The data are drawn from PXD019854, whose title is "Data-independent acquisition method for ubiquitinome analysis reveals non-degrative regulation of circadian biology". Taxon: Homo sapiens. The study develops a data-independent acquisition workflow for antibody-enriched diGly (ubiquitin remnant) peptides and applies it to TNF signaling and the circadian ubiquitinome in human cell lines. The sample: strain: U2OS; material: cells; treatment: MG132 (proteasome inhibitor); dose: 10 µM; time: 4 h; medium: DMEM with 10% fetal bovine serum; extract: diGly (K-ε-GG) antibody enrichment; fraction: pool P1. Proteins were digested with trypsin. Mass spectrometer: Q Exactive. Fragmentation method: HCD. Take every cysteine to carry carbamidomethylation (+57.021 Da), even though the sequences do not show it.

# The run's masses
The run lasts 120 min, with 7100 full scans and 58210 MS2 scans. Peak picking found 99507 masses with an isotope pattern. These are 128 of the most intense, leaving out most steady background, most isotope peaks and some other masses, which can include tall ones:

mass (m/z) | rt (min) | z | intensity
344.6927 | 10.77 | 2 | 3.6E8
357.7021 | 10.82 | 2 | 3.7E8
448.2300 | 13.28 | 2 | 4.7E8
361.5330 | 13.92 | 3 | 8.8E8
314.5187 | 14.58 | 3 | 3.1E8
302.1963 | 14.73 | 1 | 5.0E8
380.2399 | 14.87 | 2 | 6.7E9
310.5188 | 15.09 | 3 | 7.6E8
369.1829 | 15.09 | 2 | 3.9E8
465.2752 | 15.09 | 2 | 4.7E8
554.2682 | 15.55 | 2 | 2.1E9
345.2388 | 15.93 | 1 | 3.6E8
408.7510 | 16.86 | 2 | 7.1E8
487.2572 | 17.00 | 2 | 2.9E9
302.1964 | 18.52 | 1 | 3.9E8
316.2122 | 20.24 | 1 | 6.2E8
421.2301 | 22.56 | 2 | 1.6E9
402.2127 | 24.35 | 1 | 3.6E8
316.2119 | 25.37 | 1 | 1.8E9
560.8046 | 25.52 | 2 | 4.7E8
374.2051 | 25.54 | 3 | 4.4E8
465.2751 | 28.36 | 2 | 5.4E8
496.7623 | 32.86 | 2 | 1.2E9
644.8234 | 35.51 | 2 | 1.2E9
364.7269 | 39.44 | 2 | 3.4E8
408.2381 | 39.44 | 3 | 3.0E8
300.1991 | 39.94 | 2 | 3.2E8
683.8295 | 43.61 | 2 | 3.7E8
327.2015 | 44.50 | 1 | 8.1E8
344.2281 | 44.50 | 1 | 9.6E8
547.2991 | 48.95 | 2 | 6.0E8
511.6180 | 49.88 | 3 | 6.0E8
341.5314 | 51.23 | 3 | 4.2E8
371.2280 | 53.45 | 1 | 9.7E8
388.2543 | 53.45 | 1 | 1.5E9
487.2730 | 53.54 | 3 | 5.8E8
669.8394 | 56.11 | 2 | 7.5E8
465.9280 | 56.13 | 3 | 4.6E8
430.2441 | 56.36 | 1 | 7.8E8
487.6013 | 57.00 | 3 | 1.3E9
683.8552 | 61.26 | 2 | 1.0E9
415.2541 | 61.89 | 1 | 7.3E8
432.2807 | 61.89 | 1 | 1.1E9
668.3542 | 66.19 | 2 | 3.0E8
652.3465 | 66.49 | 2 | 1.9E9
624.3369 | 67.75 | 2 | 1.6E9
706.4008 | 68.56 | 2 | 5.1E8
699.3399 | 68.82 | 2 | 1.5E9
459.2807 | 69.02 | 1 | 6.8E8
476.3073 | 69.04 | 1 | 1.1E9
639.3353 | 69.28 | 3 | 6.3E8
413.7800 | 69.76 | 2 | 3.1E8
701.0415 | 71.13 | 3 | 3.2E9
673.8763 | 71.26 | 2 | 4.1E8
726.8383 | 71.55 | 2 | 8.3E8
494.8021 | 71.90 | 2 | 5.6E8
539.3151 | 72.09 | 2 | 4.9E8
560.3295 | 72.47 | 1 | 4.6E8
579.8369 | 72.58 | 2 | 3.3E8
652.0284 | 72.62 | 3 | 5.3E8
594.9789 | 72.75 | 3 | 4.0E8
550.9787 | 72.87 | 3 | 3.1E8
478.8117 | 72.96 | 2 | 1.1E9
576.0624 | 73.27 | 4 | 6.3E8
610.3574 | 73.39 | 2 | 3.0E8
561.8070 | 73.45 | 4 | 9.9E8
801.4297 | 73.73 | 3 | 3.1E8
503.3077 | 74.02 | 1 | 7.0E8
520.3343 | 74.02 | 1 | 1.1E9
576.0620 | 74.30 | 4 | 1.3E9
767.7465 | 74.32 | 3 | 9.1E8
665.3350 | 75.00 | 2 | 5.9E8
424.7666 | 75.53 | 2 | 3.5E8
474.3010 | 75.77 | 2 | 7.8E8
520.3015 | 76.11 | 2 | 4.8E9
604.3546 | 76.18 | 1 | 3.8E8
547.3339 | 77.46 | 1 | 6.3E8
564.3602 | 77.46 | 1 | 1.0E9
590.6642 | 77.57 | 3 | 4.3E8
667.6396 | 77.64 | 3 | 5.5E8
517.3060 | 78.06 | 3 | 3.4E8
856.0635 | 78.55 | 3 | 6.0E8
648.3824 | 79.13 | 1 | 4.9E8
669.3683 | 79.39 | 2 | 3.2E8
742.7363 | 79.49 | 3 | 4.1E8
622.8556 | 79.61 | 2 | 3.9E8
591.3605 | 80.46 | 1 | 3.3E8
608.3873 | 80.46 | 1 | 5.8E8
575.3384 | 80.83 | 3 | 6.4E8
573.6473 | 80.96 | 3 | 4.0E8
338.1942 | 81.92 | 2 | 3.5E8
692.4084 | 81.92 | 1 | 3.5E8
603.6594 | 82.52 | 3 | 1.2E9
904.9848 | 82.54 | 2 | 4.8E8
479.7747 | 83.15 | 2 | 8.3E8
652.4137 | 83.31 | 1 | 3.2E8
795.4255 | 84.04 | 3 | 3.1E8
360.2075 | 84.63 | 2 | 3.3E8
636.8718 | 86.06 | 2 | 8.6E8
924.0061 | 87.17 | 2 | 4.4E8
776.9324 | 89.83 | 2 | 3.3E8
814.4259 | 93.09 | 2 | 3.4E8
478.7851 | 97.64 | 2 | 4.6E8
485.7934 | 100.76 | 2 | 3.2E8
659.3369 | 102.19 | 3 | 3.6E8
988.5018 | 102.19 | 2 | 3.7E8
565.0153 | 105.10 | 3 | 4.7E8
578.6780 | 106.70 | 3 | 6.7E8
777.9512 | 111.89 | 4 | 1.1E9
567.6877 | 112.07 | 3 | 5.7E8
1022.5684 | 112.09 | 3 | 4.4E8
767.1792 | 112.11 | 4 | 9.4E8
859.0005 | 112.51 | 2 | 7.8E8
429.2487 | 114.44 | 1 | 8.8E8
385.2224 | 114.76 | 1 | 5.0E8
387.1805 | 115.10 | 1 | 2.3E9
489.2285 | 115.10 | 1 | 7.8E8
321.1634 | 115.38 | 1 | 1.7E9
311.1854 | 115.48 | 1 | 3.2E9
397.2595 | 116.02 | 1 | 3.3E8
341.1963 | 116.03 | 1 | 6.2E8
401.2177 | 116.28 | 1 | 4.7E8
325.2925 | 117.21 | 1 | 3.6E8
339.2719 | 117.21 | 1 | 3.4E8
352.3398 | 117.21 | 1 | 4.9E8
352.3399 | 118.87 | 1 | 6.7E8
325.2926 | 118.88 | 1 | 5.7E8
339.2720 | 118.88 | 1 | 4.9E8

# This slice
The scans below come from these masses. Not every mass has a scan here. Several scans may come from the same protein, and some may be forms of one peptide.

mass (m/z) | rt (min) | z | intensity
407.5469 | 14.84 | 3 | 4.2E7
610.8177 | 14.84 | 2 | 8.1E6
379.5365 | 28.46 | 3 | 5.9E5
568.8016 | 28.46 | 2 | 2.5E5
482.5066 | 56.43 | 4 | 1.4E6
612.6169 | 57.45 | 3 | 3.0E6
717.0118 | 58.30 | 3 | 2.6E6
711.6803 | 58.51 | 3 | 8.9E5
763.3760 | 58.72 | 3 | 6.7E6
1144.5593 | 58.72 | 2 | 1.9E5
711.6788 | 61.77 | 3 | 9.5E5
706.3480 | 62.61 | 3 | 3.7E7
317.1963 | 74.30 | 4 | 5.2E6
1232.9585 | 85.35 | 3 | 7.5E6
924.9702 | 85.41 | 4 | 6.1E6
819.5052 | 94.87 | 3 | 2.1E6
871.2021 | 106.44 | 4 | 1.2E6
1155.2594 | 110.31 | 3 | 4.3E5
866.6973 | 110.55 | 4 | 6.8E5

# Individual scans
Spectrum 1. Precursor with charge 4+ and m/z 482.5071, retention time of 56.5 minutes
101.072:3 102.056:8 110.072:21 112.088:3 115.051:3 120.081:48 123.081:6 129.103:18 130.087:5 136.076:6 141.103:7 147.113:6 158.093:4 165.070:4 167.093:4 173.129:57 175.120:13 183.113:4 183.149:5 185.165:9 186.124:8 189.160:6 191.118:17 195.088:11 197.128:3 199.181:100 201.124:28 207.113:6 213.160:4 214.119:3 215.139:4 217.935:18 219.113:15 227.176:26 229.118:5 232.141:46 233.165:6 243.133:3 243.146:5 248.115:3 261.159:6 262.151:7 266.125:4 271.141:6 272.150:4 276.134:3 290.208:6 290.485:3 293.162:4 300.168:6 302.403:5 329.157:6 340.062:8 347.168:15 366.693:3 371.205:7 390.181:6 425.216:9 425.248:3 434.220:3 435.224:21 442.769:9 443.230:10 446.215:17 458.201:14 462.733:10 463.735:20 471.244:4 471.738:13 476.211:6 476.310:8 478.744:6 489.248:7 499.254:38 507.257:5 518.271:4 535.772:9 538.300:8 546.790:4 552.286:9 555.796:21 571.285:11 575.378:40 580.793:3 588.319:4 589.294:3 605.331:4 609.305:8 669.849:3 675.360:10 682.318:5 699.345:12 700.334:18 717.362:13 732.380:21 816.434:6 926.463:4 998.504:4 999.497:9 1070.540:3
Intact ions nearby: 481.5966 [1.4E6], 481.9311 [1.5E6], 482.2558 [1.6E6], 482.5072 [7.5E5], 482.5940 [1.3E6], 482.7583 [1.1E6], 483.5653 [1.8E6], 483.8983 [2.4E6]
Proposed peptides:
* M[+15.9949]K[+114.0429]VVEVLAGHGHLYSR at M+1: confident, 99%
Source protein: Fatty acid synthase (FASN, P49327)
Ion assignments:
y1: 175.120
y2: 262.151
y3: 425.216
y4: 538.300
y5: 675.360
y6: 732.380
y6++: 366.693
y7++: 435.224
y7+++: 290.485
y8: 926.463
y8++: 463.735
y9++: 499.254
y10++: 555.796
y11++: 605.331
y12++: 669.849
b2: 390.181
b3: 489.248
b4: 588.319
b5: 717.362
b6: 816.434
y1-NH3: 158.093
y10-H2O++: 546.790
b3-H2O: 471.244
b5-H2O: 699.345
b5-NH3: 700.334
internal-AGH: 266.125
E immonium: 102.056
H immonium: 110.072
R-NH3 immonium: 112.088
Y immonium: 136.076

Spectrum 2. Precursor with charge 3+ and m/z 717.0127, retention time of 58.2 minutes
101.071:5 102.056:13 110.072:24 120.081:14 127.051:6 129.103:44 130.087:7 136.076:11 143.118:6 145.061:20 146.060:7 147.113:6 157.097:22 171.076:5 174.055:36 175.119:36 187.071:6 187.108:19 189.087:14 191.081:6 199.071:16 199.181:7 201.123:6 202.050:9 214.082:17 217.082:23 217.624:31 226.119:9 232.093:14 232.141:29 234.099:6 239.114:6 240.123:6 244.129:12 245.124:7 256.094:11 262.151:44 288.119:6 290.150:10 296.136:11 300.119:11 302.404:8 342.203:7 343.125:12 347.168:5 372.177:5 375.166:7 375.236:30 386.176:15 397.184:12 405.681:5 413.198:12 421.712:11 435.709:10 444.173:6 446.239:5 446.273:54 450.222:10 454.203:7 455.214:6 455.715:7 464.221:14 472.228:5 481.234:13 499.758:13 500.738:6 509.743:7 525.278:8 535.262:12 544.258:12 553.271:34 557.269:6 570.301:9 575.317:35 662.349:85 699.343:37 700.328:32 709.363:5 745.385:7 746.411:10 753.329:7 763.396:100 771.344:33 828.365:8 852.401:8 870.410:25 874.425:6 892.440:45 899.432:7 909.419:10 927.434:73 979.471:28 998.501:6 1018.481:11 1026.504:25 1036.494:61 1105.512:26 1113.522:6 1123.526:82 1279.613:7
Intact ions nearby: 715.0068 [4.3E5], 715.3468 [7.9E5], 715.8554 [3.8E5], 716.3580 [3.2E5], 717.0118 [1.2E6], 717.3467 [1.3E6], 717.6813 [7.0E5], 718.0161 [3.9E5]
Proposed peptides:
* GTHTGVW[+31.9898]VGVSGSETSEALSR: probable, 90%
Source protein: Fatty acid synthase (FASN, P49327)
Ion assignments:
y1: 175.119
y2: 262.151
y3: 375.236
y4: 446.273
y5: 575.317
y6: 662.349
y7: 763.396
y8: 892.440
y9: 979.471
y10: 1036.494
y11: 1123.526
y13: 1279.613
b3: 296.136
b4: 397.184
b5: 454.203
b6: 553.271
b7: 771.344
b7++: 386.176
b8: 870.410
b8++: 435.709
b9: 927.434
b9++: 464.221
b10: 1026.504
b11++: 557.269
y2-NH3: 245.124
y7-H2O: 745.385
y8-H2O: 874.425
y9-H2O++: 481.234
y10-H2O: 1018.481
y10-H2O++: 509.743
y11-H2O: 1105.512
b6-H2O: 535.262
b7-H2O: 753.329
b8-H2O: 852.401
b9-H2O: 909.419
b9-H2O++: 455.214
a6: 525.278
a10: 998.501
internal-SG-H2O: 127.051
internal-GV-CO: 129.103
internal-SG: 145.061
internal-GV: 157.097
internal-TS-H2O: 171.076
internal-VS: 187.108
internal-TS: 189.087
internal-SE-H2O: 199.071
internal-LS: 201.123
internal-SGS-H2O: 214.082
internal-SE: 217.082
internal-GVS-H2O: 226.119
internal-SGS: 232.093
internal-TH: 239.114
internal-GVS: 244.129
internal-SEA: 288.119
internal-GVW[+31.9898]: 375.166
E immonium: 102.056
H immonium: 110.072
b9-H2O++ iso1: 455.715

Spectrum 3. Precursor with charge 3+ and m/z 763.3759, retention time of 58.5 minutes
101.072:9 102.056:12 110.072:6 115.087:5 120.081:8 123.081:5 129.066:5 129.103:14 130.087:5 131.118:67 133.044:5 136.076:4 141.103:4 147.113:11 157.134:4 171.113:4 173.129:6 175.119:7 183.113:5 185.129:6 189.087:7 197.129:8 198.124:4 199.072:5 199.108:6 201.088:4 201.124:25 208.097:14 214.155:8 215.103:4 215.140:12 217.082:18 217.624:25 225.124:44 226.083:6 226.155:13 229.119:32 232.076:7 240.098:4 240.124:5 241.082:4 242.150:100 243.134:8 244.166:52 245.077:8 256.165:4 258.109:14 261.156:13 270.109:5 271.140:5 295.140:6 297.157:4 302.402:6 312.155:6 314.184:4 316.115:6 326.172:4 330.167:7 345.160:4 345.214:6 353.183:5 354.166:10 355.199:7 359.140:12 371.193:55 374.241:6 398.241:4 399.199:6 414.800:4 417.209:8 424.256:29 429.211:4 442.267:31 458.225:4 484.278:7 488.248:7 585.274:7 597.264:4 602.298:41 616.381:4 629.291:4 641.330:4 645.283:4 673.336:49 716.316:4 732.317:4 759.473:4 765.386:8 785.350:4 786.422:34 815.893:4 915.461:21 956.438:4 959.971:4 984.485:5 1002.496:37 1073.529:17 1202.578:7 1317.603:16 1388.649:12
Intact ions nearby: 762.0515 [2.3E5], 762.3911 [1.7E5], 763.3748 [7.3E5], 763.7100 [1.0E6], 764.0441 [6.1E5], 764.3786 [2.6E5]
Proposed peptides:
* LQELSSK[+114.0429]ADEASELACPTPK: confident, 99%
Source protein: Fatty acid synthase (FASN, P49327)
Ion assignments:
y1: 147.113
y2: 244.166
y3: 345.214
y4: 442.267
y5: 602.298
y6: 673.336
y7: 786.422
y8: 915.461
y9: 1002.496
y10: 1073.529
y11: 1202.578
y12: 1317.603
y13: 1388.649
y14++: 815.893
b2: 242.150
b3: 371.193
b4: 484.278
y1-H2O: 129.103
y1-NH3: 130.087
y2-H2O: 226.155
y4-H2O: 424.256
y5-NH3: 585.274
y9-H2O: 984.485
b2-NH3: 225.124
b3-H2O: 353.183
b3-NH3: 354.166
a2: 214.155
internal-LA-CO: 157.134
internal-PT-CO: 171.113
internal-LS-CO: 173.129
internal-LS-H2O: 183.113
internal-LA: 185.129
internal-SE-CO: 189.087
internal-SE-H2O: 199.072
internal-PT: 199.108
internal-EA: 201.088
internal-LS: 201.124
internal-EL-CO: 215.140
internal-SE: 217.082
internal-AC: 232.076
internal-QE-H2O: 240.098
internal-EL: 243.134
internal-DE: 245.077
internal-QE: 258.109
internal-ELS-H2O: 312.155
internal-K[+114.0429]A: 314.184
internal-ADE: 316.115
internal-ELS: 330.167
internal-LAC: 345.160
internal-CPT: 359.140
internal-SSK[+114.0429]-H2O: 399.199
internal-SSK[+114.0429]: 417.209
internal-K[+114.0429]AD: 429.211
internal-QELS: 458.225
internal-SSK[+114.0429]A: 488.248
Q immonium: 101.072
E immonium: 102.056
C(cam) immonium: 133.044

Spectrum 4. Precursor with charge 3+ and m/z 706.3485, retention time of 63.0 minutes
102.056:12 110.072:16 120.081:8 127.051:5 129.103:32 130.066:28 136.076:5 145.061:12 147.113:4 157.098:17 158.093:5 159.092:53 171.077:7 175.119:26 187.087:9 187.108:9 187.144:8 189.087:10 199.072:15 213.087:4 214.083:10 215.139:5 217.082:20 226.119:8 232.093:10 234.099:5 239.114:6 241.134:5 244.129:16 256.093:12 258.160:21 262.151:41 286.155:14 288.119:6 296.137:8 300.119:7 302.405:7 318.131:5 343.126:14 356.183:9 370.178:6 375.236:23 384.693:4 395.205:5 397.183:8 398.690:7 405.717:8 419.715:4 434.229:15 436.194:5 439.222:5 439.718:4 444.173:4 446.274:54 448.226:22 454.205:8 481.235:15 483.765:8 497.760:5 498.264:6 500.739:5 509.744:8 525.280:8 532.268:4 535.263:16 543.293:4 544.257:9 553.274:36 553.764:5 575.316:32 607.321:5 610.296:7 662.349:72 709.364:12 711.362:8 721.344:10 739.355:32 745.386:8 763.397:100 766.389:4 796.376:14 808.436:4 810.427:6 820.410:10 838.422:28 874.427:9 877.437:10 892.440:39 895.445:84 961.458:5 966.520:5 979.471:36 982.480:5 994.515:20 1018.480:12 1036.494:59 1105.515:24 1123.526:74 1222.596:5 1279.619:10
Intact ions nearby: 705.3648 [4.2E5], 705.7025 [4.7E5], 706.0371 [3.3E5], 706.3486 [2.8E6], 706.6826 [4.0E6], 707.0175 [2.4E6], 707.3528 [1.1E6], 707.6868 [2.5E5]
Compared with scan 2, this peptide measures about 31.99 Da lighter. Recurring here: that scan's y5, y6, y7, y8, y9, y10, y11 and y13. Shifted by that mass, divided by the ion's charge: scan 2's b7 to 739.355, b7++ to 370.178, b8 to 838.422, b8++ to 419.715, b9 to 895.445.
Proposed peptides:
* GTHTGVWVGVSGSETSEALSR: confident, 99%
Source protein: Fatty acid synthase (FASN, P49327)
Ion assignments:
y1: 175.119
y2: 262.151
y3: 375.236
y4: 446.274
y5: 575.316
y6: 662.349
y7: 763.397
y8: 892.440
y9: 979.471
y10: 1036.494
y11: 1123.526
y12: 1222.596
y13: 1279.619
b3: 296.137
b4: 397.183
b5: 454.205
b6: 553.274
b7: 739.355
b7++: 370.178
b8: 838.422
b8++: 419.715
b9: 895.445
b9++: 448.226
b10: 994.515
b10++: 497.760
y1-NH3: 158.093
y7-H2O: 745.386
y8-H2O: 874.427
y9-H2O: 961.458
y9-H2O++: 481.235
y10-H2O: 1018.480
y10-H2O++: 509.744
y11-H2O: 1105.515
b5-H2O: 436.194
b6-H2O: 535.263
b7-H2O: 721.344
b8-H2O: 820.410
b9-H2O: 877.437
b9-H2O++: 439.222
b11-H2O++: 532.268
a6: 525.280
a7: 711.362
a8: 810.427
a10: 966.520
internal-SG-H2O: 127.051
internal-GV-CO: 129.103
internal-SG: 145.061
internal-GV: 157.098
internal-TS-H2O: 171.077
internal-VS: 187.108
internal-TS: 189.087
internal-SE-H2O: 199.072
internal-SGS-H2O: 214.083
internal-SE: 217.082
internal-GVS-H2O: 226.119
internal-SGS: 232.093
internal-TH: 239.114
internal-GVS: 244.129
internal-VW-CO: 258.160
internal-VW: 286.155
internal-SEA: 288.119
internal-SET-H2O: 300.119
internal-SET: 318.131
internal-HTGV: 395.205
E immonium: 102.056
H immonium: 110.072
W immonium: 159.092

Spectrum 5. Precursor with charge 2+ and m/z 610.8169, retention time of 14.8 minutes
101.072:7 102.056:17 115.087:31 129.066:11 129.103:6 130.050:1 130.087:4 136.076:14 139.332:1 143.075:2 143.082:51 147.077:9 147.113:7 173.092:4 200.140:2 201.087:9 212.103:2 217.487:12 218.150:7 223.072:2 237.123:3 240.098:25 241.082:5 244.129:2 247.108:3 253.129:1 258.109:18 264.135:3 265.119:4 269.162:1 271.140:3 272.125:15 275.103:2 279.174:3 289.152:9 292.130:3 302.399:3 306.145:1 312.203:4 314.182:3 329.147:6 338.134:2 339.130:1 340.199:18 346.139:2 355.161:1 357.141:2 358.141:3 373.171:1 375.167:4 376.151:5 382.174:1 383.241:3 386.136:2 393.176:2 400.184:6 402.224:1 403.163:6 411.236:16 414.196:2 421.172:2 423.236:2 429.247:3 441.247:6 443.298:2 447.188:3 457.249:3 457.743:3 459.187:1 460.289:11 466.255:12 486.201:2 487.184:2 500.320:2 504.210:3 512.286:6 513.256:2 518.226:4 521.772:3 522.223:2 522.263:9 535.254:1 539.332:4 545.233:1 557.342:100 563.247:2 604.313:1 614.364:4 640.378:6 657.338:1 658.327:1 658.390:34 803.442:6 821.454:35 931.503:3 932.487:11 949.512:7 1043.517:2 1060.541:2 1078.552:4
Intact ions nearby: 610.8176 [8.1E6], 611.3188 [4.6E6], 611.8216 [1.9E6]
Proposed peptides:
* AAEQYTPK[+114.0429]AK: confident, 99%
Source protein: Fatty acid synthase (FASN, P49327)
Ion assignments:
y1: 147.113
y2: 218.150
y3: 460.289
y4: 557.342
y5: 658.390
y6: 821.454
y7: 949.512
y8: 1078.552
b2: 143.082
b3: 272.125
b4: 400.184
b5: 563.247
y1-H2O: 129.103
y1-NH3: 130.087
y2-H2O: 200.140
y4-H2O: 539.332
y5-H2O: 640.378
y6-H2O: 803.442
y6-H2O++: 402.224
y7-H2O: 931.503
y7-NH3: 932.487
y7-H2O++: 466.255
y8-H2O: 1060.541
b4-H2O: 382.174
b5-H2O: 545.233
a2: 115.087
a3: 244.129
a5: 535.254
internal-AE-CO: 173.092
internal-AE: 201.087
internal-YT-CO: 237.123
internal-EQ-H2O: 240.098
internal-YT-H2O: 247.108
internal-EQ: 258.109
internal-QY-CO: 264.135
internal-YT: 265.119
internal-QY: 292.130
internal-PK[+114.0429]-CO: 312.203
internal-K[+114.0429]A: 314.182
internal-AEQ: 329.147
internal-PK[+114.0429]: 340.199
internal-QYT-H2O: 375.167
internal-QYT: 393.176
internal-EQY-H2O: 403.163
internal-PK[+114.0429]A: 411.236
internal-EQY: 421.172
internal-TPK[+114.0429]-H2O: 423.236
internal-TPK[+114.0429]: 441.247
internal-TPK[+114.0429]A: 512.286
internal-EQYT: 522.223
internal-YTPK[+114.0429]: 604.313
Q immonium: 101.072
E immonium: 102.056
Y immonium: 136.076

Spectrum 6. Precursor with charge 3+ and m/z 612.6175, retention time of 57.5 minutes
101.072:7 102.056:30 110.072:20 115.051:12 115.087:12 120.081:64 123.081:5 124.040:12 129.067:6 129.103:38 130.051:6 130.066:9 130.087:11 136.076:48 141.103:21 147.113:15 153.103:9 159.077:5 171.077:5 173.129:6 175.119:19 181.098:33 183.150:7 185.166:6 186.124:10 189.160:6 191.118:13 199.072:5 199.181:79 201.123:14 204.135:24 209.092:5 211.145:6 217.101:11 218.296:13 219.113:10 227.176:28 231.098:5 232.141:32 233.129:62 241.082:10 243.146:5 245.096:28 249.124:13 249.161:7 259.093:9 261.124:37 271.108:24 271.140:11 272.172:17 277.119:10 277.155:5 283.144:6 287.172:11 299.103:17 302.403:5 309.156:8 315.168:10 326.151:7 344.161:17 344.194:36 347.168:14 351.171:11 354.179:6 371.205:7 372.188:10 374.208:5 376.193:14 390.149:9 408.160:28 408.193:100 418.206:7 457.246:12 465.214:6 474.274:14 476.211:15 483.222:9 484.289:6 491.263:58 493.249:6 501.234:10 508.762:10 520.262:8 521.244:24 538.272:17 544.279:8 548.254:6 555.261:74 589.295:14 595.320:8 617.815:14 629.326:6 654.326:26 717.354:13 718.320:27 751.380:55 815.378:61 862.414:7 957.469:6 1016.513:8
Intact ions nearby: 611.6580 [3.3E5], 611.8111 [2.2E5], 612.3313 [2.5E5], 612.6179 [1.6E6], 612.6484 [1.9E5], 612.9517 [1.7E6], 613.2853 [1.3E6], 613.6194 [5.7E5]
Proposed peptides:
* M[+15.9949]PYLK[+114.0429]EEPYFGM[+15.9949]GK: confident, 99%
Source protein: Alpha-ketoglutarate-dependent dioxygenase FTO (FTO, Q9C0B1)
Ion assignments:
y1: 147.113
y2: 204.135
y3: 351.171
y4: 408.193
y5: 555.261
y6: 718.320
y7: 815.378
b2: 245.096
b3: 408.160
b4: 521.244
y1-H2O: 129.103
y1-NH3: 130.087
y2-H2O: 186.124
y3-CH4SO: 287.172
y4-CH4SO: 344.194
y5-CH4SO: 491.263
y6-CH4SO: 654.326
y7-CH4SO: 751.380
b2-CH4SO: 181.098
b3-CH4SO: 344.161
b3-H2O: 390.149
b4-CH4SO: 457.246
b7-CH4SO: 957.469
a2: 217.101
a4: 493.249
internal-PYL: 374.208
internal-PYFG: 465.214
internal-K[+114.0429]EE-H2O: 483.222
internal-K[+114.0429]EE: 501.234
E immonium: 102.056
F immonium: 120.081
Y immonium: 136.076

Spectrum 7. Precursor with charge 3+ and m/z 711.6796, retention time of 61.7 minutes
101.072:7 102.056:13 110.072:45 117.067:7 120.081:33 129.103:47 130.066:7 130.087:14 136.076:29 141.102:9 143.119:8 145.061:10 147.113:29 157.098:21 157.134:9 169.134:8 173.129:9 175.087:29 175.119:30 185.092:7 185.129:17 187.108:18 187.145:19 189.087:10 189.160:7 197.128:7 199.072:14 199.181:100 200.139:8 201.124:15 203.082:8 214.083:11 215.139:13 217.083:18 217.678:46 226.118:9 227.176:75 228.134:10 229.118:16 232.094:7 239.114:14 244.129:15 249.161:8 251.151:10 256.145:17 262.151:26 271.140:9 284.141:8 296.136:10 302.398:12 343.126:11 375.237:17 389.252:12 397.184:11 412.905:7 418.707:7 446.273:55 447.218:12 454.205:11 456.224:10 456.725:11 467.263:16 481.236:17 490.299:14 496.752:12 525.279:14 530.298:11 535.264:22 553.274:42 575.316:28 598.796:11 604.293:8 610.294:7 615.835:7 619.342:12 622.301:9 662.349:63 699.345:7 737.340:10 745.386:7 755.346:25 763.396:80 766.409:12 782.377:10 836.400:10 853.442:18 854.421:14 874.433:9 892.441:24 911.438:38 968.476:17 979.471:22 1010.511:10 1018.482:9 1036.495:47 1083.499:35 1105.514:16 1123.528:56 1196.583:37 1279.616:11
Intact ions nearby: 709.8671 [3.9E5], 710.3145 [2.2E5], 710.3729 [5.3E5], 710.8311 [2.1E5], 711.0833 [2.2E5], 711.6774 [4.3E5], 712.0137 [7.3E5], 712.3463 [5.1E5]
Against scan 4, the neutral mass is about 15.99 Da heavier. Recurring here: scan 4's y5, y6, y7, y8, y9, y10, y11 and y13. Moved by the same mass, divided by the ion's charge: that scan's b7 to 755.346, b8 to 854.421, b9 to 911.438, b9++ to 456.224, b10 to 1010.511.
Proposed peptides:
* GTHTGVW[+15.9949]VGVSGSETSEALSR: probable, 90%
Source protein: Fatty acid synthase (FASN, P49327)
Ion assignments:
y1: 175.119
y2: 262.151
y3: 375.237
y4: 446.273
y5: 575.316
y6: 662.349
y7: 763.396
y8: 892.441
y9: 979.471
y10: 1036.495
y11: 1123.528
y13: 1279.616
b3: 296.136
b4: 397.184
b5: 454.205
b6: 553.274
b7: 755.346
b8: 854.421
b9: 911.438
b9++: 456.224
b10: 1010.511
y7-H2O: 745.386
y8-H2O: 874.433
y9-H2O++: 481.236
y10-H2O: 1018.482
y11-H2O: 1105.514
y15-NH3++: 782.377
b6-H2O: 535.264
b7-H2O: 737.340
b8-H2O: 836.400
b8-H2O++: 418.707
b9-H2O++: 447.218
b10-H2O++: 496.752
a6: 525.279
internal-SG-CO: 117.067
internal-GV-CO: 129.103
internal-SG: 145.061
internal-GV: 157.098
internal-AL-CO: 157.134
internal-LS-CO: 173.129
internal-AL: 185.129
internal-VS: 187.108
internal-TS: 189.087
internal-SE-H2O: 199.072
internal-LS: 201.124
internal-SGS-H2O: 214.083
internal-SE: 217.083
internal-GVS-H2O: 226.118
internal-SGS: 232.094
internal-TH: 239.114
internal-GVS: 244.129
E immonium: 102.056
H immonium: 110.072
b9++ iso1: 456.725

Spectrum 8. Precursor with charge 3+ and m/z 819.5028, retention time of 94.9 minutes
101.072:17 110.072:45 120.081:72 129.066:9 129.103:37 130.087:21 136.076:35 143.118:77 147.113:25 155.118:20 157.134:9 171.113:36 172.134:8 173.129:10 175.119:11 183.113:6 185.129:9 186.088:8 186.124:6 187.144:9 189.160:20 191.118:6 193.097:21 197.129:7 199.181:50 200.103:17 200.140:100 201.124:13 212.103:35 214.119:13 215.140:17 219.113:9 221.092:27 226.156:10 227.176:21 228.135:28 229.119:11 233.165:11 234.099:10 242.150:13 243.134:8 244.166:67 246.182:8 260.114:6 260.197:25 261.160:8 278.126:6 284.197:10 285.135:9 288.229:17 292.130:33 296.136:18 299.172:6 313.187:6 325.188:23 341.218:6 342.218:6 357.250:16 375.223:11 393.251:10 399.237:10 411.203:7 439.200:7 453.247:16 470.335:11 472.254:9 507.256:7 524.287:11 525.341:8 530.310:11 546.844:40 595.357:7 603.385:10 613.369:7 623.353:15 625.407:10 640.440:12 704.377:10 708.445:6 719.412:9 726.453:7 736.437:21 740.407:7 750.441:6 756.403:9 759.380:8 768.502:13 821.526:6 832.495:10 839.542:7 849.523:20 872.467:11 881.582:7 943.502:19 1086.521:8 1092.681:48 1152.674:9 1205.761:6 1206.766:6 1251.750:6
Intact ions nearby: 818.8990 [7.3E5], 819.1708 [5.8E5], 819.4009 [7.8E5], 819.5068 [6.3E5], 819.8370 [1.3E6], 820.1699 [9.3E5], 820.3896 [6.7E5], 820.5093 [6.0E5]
Proposed peptides:
* LLGK[+114.0429]VTIAQGGVLPNIQAVLLPK: confident, 99%
Source protein: Histone H2A type 1-D (H2AC7, P20671) (or a close relative)
Ion assignments:
y1: 147.113
y2: 244.166
y3: 357.250
y4: 470.335
y6: 640.440
y7: 768.502
y8: 881.582
y10: 1092.681
y10++: 546.844
y11: 1205.761
y11++: 603.385
b2: 227.176
b3: 284.197
b5: 625.407
b6: 726.453
b7: 839.542
b11: 1152.674
b12: 1251.750
y1-H2O: 129.103
y1-NH3: 130.087
y2-H2O: 226.156
b6-H2O: 708.445
b7-H2O: 821.526
a2: 199.181
internal-GGV: 214.119
internal-QAV: 299.172
internal-IAQ: 313.187
internal-LPN: 325.188
internal-GK[+114.0429]V: 399.237
internal-PNIQ: 453.247
internal-PNIQA: 524.287
internal-PNIQAV: 623.353
Q immonium: 101.072
y11 iso1: 1206.766

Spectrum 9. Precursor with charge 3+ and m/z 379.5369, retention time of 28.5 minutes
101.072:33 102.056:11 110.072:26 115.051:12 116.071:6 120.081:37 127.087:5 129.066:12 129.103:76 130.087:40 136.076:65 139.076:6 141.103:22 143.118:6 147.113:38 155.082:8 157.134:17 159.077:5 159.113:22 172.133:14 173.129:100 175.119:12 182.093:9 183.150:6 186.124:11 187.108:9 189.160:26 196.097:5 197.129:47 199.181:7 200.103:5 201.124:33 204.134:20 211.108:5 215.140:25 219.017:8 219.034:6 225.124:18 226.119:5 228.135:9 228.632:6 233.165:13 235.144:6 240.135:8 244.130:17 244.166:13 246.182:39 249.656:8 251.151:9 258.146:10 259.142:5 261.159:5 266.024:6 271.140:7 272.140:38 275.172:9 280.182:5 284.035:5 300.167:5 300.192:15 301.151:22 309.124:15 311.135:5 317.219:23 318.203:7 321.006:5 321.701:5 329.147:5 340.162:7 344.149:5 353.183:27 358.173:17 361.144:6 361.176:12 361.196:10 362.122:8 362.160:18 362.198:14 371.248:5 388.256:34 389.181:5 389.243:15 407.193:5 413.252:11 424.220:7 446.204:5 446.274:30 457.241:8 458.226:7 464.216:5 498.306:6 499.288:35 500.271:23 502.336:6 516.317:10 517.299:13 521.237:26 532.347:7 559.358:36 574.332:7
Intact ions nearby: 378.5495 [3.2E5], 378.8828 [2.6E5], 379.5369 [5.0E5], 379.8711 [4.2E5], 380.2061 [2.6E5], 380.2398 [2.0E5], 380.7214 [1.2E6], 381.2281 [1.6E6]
Proposed peptides:
* NLTQYEQLK: confident, 98%
Source protein: mRNA-decapping enzyme 1B (DCP1B, Q8IZD4)
Ion assignments:
y1: 147.113
y3: 388.256
y4: 517.299
b2: 228.135
b4: 457.241
y1-H2O: 129.103
y1-NH3: 130.087
y4-H2O: 499.288
y4-NH3: 500.271
b2-NH3: 211.108
Q immonium: 101.072
E immonium: 102.056
Y immonium: 136.076

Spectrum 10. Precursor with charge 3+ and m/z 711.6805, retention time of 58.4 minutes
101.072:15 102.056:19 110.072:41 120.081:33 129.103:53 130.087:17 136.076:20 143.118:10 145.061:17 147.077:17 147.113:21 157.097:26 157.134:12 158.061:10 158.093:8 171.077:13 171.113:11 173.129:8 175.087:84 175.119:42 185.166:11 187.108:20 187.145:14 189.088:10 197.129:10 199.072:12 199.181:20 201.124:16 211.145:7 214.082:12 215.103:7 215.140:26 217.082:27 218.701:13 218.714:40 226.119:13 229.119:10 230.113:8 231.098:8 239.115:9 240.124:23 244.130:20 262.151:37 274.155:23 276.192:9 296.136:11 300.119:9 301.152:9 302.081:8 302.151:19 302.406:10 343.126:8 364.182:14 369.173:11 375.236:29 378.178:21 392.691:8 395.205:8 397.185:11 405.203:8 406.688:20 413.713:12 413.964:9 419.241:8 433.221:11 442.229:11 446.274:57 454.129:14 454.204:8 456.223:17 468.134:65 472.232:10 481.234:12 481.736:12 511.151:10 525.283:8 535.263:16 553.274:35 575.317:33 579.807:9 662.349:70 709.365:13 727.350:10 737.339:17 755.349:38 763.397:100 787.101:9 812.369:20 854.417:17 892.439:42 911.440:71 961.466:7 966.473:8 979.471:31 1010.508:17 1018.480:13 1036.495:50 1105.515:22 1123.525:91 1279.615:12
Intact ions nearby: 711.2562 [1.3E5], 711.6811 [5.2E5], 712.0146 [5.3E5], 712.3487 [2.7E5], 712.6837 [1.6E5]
Same precursor as scan 7, but 3 min earlier. Shared peaks include that scan's y5, y6, y7, y8, y9, y10, y11 and y13.
Proposed peptides:
* GTHTGVW[+15.9949]VGVSGSETSEALSR: probable, 90%
Source protein: Fatty acid synthase (FASN, P49327)
Ion assignments:
y1: 175.119
y2: 262.151
y3: 375.236
y4: 446.274
y5: 575.317
y6: 662.349
y7: 763.397
y8: 892.439
y9: 979.471
y10: 1036.495
y11: 1123.525
y13: 1279.615
b3: 296.136
b4: 397.185
b5: 454.204
b6: 553.274
b7: 755.349
b7++: 378.178
b8: 854.417
b9: 911.440
b9++: 456.223
b10: 1010.508
y1-NH3: 158.093
y9-H2O: 961.466
y9-H2O++: 481.234
y10-H2O: 1018.480
y11-H2O: 1105.515
b6-H2O: 535.263
b7-H2O: 737.339
b7-H2O++: 369.173
a6: 525.283
a7: 727.350
internal-GV-CO: 129.103
internal-SG: 145.061
internal-GV: 157.097
internal-TS-H2O: 171.077
internal-LS-CO: 173.129
internal-VS: 187.108
internal-TS: 189.088
internal-SE-H2O: 199.072
internal-LS: 201.124
internal-SE: 217.082
internal-GVS-H2O: 226.119
internal-ET: 231.098
internal-TH: 239.115
internal-GVS: 244.130
internal-VW[+15.9949]-CO: 274.155
internal-GVSG: 301.152
internal-VW[+15.9949]: 302.151
internal-HTGV: 395.205
E immonium: 102.056
H immonium: 110.072
y9-H2O++ iso1: 481.736

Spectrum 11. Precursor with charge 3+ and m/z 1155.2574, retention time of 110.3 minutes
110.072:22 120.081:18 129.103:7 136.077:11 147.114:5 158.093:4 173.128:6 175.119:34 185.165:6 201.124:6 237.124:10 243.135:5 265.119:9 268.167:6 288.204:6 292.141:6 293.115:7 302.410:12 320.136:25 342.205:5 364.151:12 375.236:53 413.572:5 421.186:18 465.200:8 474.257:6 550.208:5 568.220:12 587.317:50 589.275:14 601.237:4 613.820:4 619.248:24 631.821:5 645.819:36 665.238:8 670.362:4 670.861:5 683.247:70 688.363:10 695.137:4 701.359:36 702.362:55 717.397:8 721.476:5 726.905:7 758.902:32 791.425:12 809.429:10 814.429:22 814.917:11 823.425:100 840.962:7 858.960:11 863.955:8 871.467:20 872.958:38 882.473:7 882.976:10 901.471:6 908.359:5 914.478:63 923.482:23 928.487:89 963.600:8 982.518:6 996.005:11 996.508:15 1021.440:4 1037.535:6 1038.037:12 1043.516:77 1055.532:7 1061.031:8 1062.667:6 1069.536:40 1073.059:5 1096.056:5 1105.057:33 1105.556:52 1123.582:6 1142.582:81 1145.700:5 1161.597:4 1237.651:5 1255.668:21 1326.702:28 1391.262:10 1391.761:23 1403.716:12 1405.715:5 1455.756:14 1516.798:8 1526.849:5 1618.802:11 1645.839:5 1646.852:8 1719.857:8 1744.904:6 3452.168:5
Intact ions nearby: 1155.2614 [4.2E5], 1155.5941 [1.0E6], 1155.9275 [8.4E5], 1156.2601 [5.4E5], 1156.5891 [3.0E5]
Proposed peptides:
* [-17.0265]-QAHTM[+15.9949]DPQLRLLLEVTYEAIVDGGINPDSLR: confident, 99%
Source protein: Fatty acid synthase (FASN, P49327)
Ion assignments:
y1: 175.119
y2: 288.204
y3: 375.236
y5: 587.317
y6: 701.359
y8: 871.467
y9: 928.487
y10: 1043.516
y11: 1142.582
y12: 1255.668
y13: 1326.702
y14: 1455.756
y15: 1618.802
y16: 1719.857
y25++: 1391.262
b3: 320.136
b4: 421.186
b5: 568.220
b6: 683.247
b8: 908.359
b9: 1021.440
b10++: 589.275
b11++: 645.819
b12: 1403.716
b12++: 702.362
b13: 1516.798
b13++: 758.902
b14: 1645.839
b14++: 823.425
b15: 1744.904
b15++: 872.958
b16++: 923.482
b18++: 1069.536
b19++: 1105.057
b20++: 1161.597
y1-NH3: 158.093
y4-NH3++: 237.124
y12-H2O: 1237.651
b5-H2O: 550.208
b6-CH4SO: 619.248
b6-H2O: 665.238
b14-NH3++: 814.917
b15-H2O++: 863.955
b16-H2O++: 914.478
b17-H2O++: 996.005
b17-NH3++: 996.508
b18-NH3++: 1061.031
b19-H2O++: 1096.056
a3: 292.141
internal-VT-CO: 173.128
internal-VT: 201.124
internal-LE: 243.135
internal-TY: 265.119
internal-YE: 293.115
internal-LEV: 342.205
internal-YEA: 364.151
internal-TYEA: 465.200
internal-PQLRLL: 721.476
H immonium: 110.072
Y immonium: 136.077
b19++ iso1: 1105.556
y25++ iso1: 1391.761
b14 iso1: 1646.852

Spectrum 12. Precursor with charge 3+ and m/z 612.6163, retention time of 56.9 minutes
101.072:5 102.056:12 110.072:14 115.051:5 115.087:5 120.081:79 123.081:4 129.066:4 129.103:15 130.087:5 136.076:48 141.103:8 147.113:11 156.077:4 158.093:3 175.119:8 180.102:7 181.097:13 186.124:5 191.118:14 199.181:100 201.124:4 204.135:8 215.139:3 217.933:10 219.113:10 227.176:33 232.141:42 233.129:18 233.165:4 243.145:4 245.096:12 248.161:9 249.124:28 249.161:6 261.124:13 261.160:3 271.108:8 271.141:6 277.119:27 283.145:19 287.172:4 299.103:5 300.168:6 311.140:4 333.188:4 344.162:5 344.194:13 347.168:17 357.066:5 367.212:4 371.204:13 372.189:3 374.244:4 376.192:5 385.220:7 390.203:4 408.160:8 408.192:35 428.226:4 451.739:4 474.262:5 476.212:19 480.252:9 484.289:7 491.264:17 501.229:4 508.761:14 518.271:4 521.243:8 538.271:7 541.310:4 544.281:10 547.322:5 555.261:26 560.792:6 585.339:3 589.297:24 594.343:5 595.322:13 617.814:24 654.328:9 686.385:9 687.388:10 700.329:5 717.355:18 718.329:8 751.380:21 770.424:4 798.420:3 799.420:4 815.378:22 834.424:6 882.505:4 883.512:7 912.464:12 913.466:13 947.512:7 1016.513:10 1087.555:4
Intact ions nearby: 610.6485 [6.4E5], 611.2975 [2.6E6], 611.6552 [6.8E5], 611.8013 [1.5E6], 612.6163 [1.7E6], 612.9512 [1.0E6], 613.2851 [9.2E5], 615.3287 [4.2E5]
The same precursor as scan 6. The peaks in common include that scan's b3, b4, y1, y2, y4, y5, y6 and y7.
Proposed peptides:
* M[+15.9949]PYLK[+114.0429]EEPYFGM[+15.9949]GK: confident, 99%
Source protein: Alpha-ketoglutarate-dependent dioxygenase FTO (FTO, Q9C0B1)
Ion assignments:
y1: 147.113
y2: 204.135
y4: 408.192
y5: 555.261
y6: 718.329
y7: 815.378
b2: 245.096
b3: 408.160
b4: 521.243
y1-H2O: 129.103
y1-NH3: 130.087
y2-H2O: 186.124
y3-CH4SO: 287.172
y4-CH4SO: 344.194
y5-CH4SO: 491.264
y6-CH4SO: 654.328
y7-CH4SO: 751.380
b2-CH4SO: 181.097
b3-CH4SO: 344.162
internal-K[+114.0429]EE: 501.229
E immonium: 102.056
F immonium: 120.081
Y immonium: 136.076

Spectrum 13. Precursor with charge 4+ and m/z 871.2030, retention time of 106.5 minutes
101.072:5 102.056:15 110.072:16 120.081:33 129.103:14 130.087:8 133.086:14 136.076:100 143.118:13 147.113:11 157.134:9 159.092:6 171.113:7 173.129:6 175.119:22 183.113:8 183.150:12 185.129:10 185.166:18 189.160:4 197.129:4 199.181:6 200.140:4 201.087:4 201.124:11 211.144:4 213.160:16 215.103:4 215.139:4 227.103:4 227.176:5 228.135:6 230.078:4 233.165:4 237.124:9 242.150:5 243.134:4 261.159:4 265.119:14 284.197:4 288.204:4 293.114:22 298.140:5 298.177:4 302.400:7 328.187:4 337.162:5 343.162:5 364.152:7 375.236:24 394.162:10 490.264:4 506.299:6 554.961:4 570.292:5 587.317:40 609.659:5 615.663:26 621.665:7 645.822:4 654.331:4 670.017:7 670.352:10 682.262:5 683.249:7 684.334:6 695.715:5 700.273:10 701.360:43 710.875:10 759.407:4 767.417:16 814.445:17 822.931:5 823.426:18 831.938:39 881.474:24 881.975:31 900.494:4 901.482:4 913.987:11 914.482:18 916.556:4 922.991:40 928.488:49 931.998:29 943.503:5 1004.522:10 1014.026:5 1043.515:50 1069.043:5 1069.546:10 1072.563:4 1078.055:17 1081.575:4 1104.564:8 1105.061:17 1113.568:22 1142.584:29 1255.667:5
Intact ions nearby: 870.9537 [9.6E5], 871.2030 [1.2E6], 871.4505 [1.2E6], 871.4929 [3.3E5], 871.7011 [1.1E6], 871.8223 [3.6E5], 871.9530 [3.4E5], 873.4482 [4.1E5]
Proposed peptides:
* QAHTM[+15.9949]DPQLRLLLEVTYEAIVDGGINPDSLR at M+1: confident, 99%
Source protein: Fatty acid synthase (FASN, P49327)
Ion assignments:
y1: 175.119
y2: 288.204
y3: 375.236
y4: 490.264
y5: 587.317
y6: 701.360
y7: 814.445
y9: 928.488
y10: 1043.515
y11: 1142.584
y12: 1255.667
b3: 337.162
b6: 700.273
b11++: 654.331
b12++: 710.875
b13++: 767.417
b14++: 831.938
b14+++: 554.961
b15++: 881.474
b16++: 931.998
b16+++: 621.665
b18++: 1078.055
b19++: 1113.568
y4-NH3++: 237.124
y5-NH3: 570.292
y6-NH3: 684.334
b6-H2O: 682.262
b6-NH3: 683.249
b11-NH3++: 645.822
b14-H2O++: 822.931
b14-NH3++: 823.426
b16-H2O++: 922.991
b17-H2O++: 1004.522
b18-H2O++: 1069.043
b18-NH3++: 1069.546
b19-H2O++: 1104.564
b19-NH3++: 1105.061
a1: 101.072
internal-GI-CO: 143.118
internal-AI-CO: 157.134
internal-GI: 171.113
internal-VT-CO: 173.129
internal-VT-H2O: 183.113
internal-AI: 185.129
internal-IV-CO: 185.166
internal-LL-CO: 199.181
internal-IN-CO: 200.140
internal-EA: 201.087
internal-VT: 201.124
internal-IV: 213.160
internal-VD: 215.103
internal-LE-CO: 215.139
internal-LL: 227.176
internal-IN: 228.135
internal-DGG: 230.078
internal-QL: 242.150
internal-LE: 243.134
internal-TY: 265.119
internal-AIV: 284.197
internal-YE: 293.114
internal-IVD: 328.187
internal-DGGI: 343.162
internal-YEA: 364.152
internal-TYE: 394.162
E immonium: 102.056
H immonium: 110.072
Y immonium: 136.076
b15++ iso1: 881.975

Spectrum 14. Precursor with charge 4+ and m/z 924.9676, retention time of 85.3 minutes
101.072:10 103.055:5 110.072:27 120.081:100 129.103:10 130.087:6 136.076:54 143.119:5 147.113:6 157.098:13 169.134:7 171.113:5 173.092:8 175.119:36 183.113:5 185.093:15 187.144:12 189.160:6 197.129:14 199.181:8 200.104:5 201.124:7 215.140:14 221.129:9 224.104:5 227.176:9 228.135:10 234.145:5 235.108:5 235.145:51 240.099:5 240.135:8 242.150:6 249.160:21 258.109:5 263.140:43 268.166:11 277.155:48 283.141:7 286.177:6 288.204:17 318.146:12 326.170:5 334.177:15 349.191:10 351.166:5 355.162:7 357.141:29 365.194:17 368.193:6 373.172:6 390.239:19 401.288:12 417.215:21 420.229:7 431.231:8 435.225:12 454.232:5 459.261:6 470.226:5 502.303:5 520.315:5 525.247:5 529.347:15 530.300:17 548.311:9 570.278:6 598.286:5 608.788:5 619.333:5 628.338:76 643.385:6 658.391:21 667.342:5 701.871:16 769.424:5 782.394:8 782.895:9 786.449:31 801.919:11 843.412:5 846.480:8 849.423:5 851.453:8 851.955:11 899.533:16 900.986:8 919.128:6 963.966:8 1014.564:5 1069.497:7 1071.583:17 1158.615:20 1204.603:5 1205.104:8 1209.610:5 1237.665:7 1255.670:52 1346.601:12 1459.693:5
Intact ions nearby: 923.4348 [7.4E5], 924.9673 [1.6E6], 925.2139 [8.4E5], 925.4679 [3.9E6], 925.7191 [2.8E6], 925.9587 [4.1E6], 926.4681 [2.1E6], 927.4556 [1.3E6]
Proposed peptides:
* VYATILNAGTNTDGFK[+114.0429]EQGVTFPSGDIQEQLIR: confident, 99%
Source protein: Fatty acid synthase (FASN, P49327)
Ion assignments:
y1: 175.119
y2: 288.204
y3: 401.288
y4: 529.347
y5: 658.391
y6: 786.449
y7: 899.533
y8: 1014.564
y9: 1071.583
y10: 1158.615
y11: 1255.670
y11++: 628.338
y12++: 701.871
b2: 263.140
b3: 334.177
b4: 435.225
b5: 548.311
b8: 846.480
y6-NH3: 769.424
y11-H2O: 1237.665
y11-H2O++: 619.333
b4-H2O: 417.215
b5-H2O: 530.300
b6-H2O: 643.385
a2: 235.145
a5: 520.315
internal-GV-CO: 129.103
internal-GV: 157.098
internal-AT: 173.092
internal-VT-H2O: 183.113
internal-PS: 185.093
internal-TI-CO: 187.144
internal-TI-H2O: 197.129
internal-IL-CO: 199.181
internal-VT: 201.124
internal-TI: 215.140
internal-IL: 227.176
internal-LN: 228.135
internal-YA: 235.108
internal-EQ-H2O: 240.099
internal-IQ: 242.150
internal-EQ: 258.109
internal-ATI-H2O: 268.166
internal-ATI: 286.177
internal-PSGD: 357.141
internal-SGDI: 373.172
internal-PSGDI: 470.226
internal-PSGDIQ: 598.286
Q immonium: 101.072
F immonium: 120.081
Y immonium: 136.076

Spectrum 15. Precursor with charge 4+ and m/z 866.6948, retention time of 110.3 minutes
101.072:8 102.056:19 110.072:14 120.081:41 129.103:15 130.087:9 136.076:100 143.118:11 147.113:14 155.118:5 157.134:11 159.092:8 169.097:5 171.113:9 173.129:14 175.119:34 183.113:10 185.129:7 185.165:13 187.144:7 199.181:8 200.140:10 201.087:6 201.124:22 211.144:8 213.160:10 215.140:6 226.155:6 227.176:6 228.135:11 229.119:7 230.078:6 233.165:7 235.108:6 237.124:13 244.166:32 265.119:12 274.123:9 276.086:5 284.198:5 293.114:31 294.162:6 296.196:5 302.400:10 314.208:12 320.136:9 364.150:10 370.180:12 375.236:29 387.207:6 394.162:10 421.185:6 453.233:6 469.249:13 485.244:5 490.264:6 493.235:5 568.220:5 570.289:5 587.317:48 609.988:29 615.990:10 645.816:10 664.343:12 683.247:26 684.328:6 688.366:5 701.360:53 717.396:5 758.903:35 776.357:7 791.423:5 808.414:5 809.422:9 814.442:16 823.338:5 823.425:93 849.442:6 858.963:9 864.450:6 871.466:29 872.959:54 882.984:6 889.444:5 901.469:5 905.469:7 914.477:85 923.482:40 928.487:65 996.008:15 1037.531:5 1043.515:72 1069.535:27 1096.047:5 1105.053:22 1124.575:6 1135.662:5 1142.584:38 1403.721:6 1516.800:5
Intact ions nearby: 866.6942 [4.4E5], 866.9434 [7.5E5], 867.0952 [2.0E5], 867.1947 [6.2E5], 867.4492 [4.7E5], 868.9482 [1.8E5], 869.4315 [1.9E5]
Same neutral mass as scan 11, in a different charge state and at about the same time. Recurring here: scan 11's y1, y3, y5, y6, y8, y9, y10 and y11.
Proposed peptides:
* [-17.0265]-QAHTM[+15.9949]DPQLRLLLEVTYEAIVDGGINPDSLR: confident, 99%
Source protein: Fatty acid synthase (FASN, P49327)
Ion assignments:
y1: 175.119
y3: 375.236
y4: 490.264
y5: 587.317
y5++: 294.162
y6: 701.360
y7: 814.442
y8: 871.466
y9: 928.487
y10: 1043.515
y11: 1142.584
b3: 320.136
b4: 421.185
b5: 568.220
b6: 683.247
b11++: 645.816
b12: 1403.721
b13: 1516.800
b13++: 758.903
b14++: 823.425
b15++: 872.959
b16++: 923.482
b16+++: 615.990
b18++: 1069.535
b19++: 1105.053
y4-NH3++: 237.124
y5-NH3: 570.289
y6-NH3: 684.328
y11-H2O: 1124.575
b15-NH3++: 864.450
b16-H2O++: 914.477
b17-H2O++: 996.008
b19-H2O++: 1096.047
internal-GI-CO: 143.118
internal-AI-CO: 157.134
internal-GI: 171.113
internal-VT-CO: 173.129
internal-VT-H2O: 183.113
internal-AI: 185.129
internal-IV-CO: 185.165
internal-LL-CO: 199.181
internal-IN-CO: 200.140
internal-EA: 201.087
internal-VT: 201.124
internal-IV: 213.160
internal-LL: 227.176
internal-IN: 228.135
internal-EV: 229.119
internal-DGG: 230.078
internal-TY: 265.119
internal-AIV: 284.198
internal-YE: 293.114
internal-YEA: 364.150
internal-TYE: 394.162
Q immonium: 101.072
E immonium: 102.056
H immonium: 110.072
Y immonium: 136.076

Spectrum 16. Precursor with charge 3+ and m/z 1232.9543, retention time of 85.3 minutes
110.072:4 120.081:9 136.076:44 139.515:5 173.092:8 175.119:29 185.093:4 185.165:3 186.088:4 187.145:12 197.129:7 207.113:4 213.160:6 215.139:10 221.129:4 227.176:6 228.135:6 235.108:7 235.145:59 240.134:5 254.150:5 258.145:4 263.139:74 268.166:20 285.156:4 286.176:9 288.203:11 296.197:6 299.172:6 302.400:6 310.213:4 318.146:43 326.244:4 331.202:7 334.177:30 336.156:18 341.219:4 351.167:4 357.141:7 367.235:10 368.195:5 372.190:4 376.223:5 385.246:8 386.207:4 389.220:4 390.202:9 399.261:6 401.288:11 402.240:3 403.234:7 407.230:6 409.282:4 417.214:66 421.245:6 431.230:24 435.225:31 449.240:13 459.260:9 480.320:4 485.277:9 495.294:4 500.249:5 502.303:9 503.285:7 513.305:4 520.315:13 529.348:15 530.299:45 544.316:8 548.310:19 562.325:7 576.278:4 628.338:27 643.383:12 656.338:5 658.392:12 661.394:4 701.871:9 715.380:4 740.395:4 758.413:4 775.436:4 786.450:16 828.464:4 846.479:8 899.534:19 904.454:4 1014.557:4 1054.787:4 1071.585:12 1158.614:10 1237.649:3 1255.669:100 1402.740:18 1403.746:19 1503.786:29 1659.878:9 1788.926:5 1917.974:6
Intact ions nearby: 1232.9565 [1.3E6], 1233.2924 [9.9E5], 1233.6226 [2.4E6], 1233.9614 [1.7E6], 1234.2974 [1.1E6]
The same neutral mass as scan 14, at another charge and at about the same time. Shared peaks include that scan's y6, y7, y8, y9, y10, y11, y11++ and y12++.
Proposed peptides:
* VYATILNAGTNTDGFK[+114.0429]EQGVTFPSGDIQEQLIR: confident, 99%
Source protein: Fatty acid synthase (FASN, P49327)
Ion assignments:
y1: 175.119
y2: 288.203
y3: 401.288
y4: 529.348
y5: 658.392
y6: 786.450
y7: 899.534
y8: 1014.557
y9: 1071.585
y10: 1158.614
y11: 1255.669
y11++: 628.338
y12: 1402.740
y12++: 701.871
y13: 1503.786
y15: 1659.878
b2: 263.139
b3: 334.177
b4: 435.225
b5: 548.310
b6: 661.394
b7: 775.436
b8: 846.479
y11-H2O: 1237.649
b4-H2O: 417.214
b5-H2O: 530.299
b6-H2O: 643.383
b7-NH3: 758.413
b8-H2O: 828.464
a2: 235.145
a4: 407.230
a5: 520.315
internal-AT: 173.092
internal-PS: 185.093
internal-NA: 186.088
internal-TI-CO: 187.145
internal-TI-H2O: 197.129
internal-YA-CO: 207.113
internal-TI: 215.139
internal-IL: 227.176
internal-LN: 228.135
internal-YA: 235.108
internal-GVT-H2O: 240.134
internal-GVT: 258.145
internal-ATI-H2O: 268.166
internal-QGV: 285.156
internal-ATI: 286.176
internal-LNA: 299.172
internal-YAT-H2O: 318.146
internal-YAT: 336.156
internal-ILN: 341.219
internal-PSGD: 357.141
internal-K[+114.0429]E: 372.190
internal-QGVT: 386.207
internal-ATIL: 399.261
internal-YATI: 449.240
internal-K[+114.0429]EQ: 500.249
internal-GFK[+114.0429]E: 576.278
F immonium: 120.081
Y immonium: 136.076
y12 iso1: 1403.746

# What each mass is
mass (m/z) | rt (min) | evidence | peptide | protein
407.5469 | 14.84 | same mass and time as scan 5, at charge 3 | AAEQYTPK[+114.0429]AK | FASN
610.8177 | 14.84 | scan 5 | AAEQYTPK[+114.0429]AK | FASN
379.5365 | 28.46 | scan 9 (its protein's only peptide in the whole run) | NLTQYEQLK | DCP1B (rests on one peptide)
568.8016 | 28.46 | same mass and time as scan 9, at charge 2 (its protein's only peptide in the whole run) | NLTQYEQLK | DCP1B (rests on one peptide)
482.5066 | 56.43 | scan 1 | M[+15.9949]K[+114.0429]VVEVLAGHGHLYSR at M+1 | FASN
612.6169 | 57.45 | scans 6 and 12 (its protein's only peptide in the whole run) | M[+15.9949]PYLK[+114.0429]EEPYFGM[+15.9949]GK | FTO (rests on one peptide)
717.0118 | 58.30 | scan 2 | GTHTGVW[+31.9898]VGVSGSETSEALSR | FASN
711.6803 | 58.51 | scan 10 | GTHTGVW[+15.9949]VGVSGSETSEALSR | FASN
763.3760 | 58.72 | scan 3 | LQELSSK[+114.0429]ADEASELACPTPK | FASN
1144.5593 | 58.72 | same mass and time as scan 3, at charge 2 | LQELSSK[+114.0429]ADEASELACPTPK | FASN
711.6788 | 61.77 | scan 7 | GTHTGVW[+15.9949]VGVSGSETSEALSR | FASN
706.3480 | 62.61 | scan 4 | GTHTGVWVGVSGSETSEALSR | FASN
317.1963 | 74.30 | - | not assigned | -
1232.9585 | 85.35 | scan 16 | VYATILNAGTNTDGFK[+114.0429]EQGVTFPSGDIQEQLIR | FASN
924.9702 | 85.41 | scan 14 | VYATILNAGTNTDGFK[+114.0429]EQGVTFPSGDIQEQLIR | FASN
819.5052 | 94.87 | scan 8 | LLGK[+114.0429]VTIAQGGVLPNIQAVLLPK | H2AC7 (or a close relative)
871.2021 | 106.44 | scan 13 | QAHTM[+15.9949]DPQLRLLLEVTYEAIVDGGINPDSLR at M+1 | FASN
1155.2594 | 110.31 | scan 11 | [-17.0265]-QAHTM[+15.9949]DPQLRLLLEVTYEAIVDGGINPDSLR | FASN
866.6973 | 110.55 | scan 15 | [-17.0265]-QAHTM[+15.9949]DPQLRLLLEVTYEAIVDGGINPDSLR | FASN

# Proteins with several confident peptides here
- Scans 1, 2, 3, 4, 5, 7, 10, 11, 13, 14, 15 and 16: 6 peptides of Fatty acid synthase (FASN, P49327). These scans cover residues 71-122, 242-274, 1240-1255, 2187-2206 and 2429-2438 of its 2511 residues.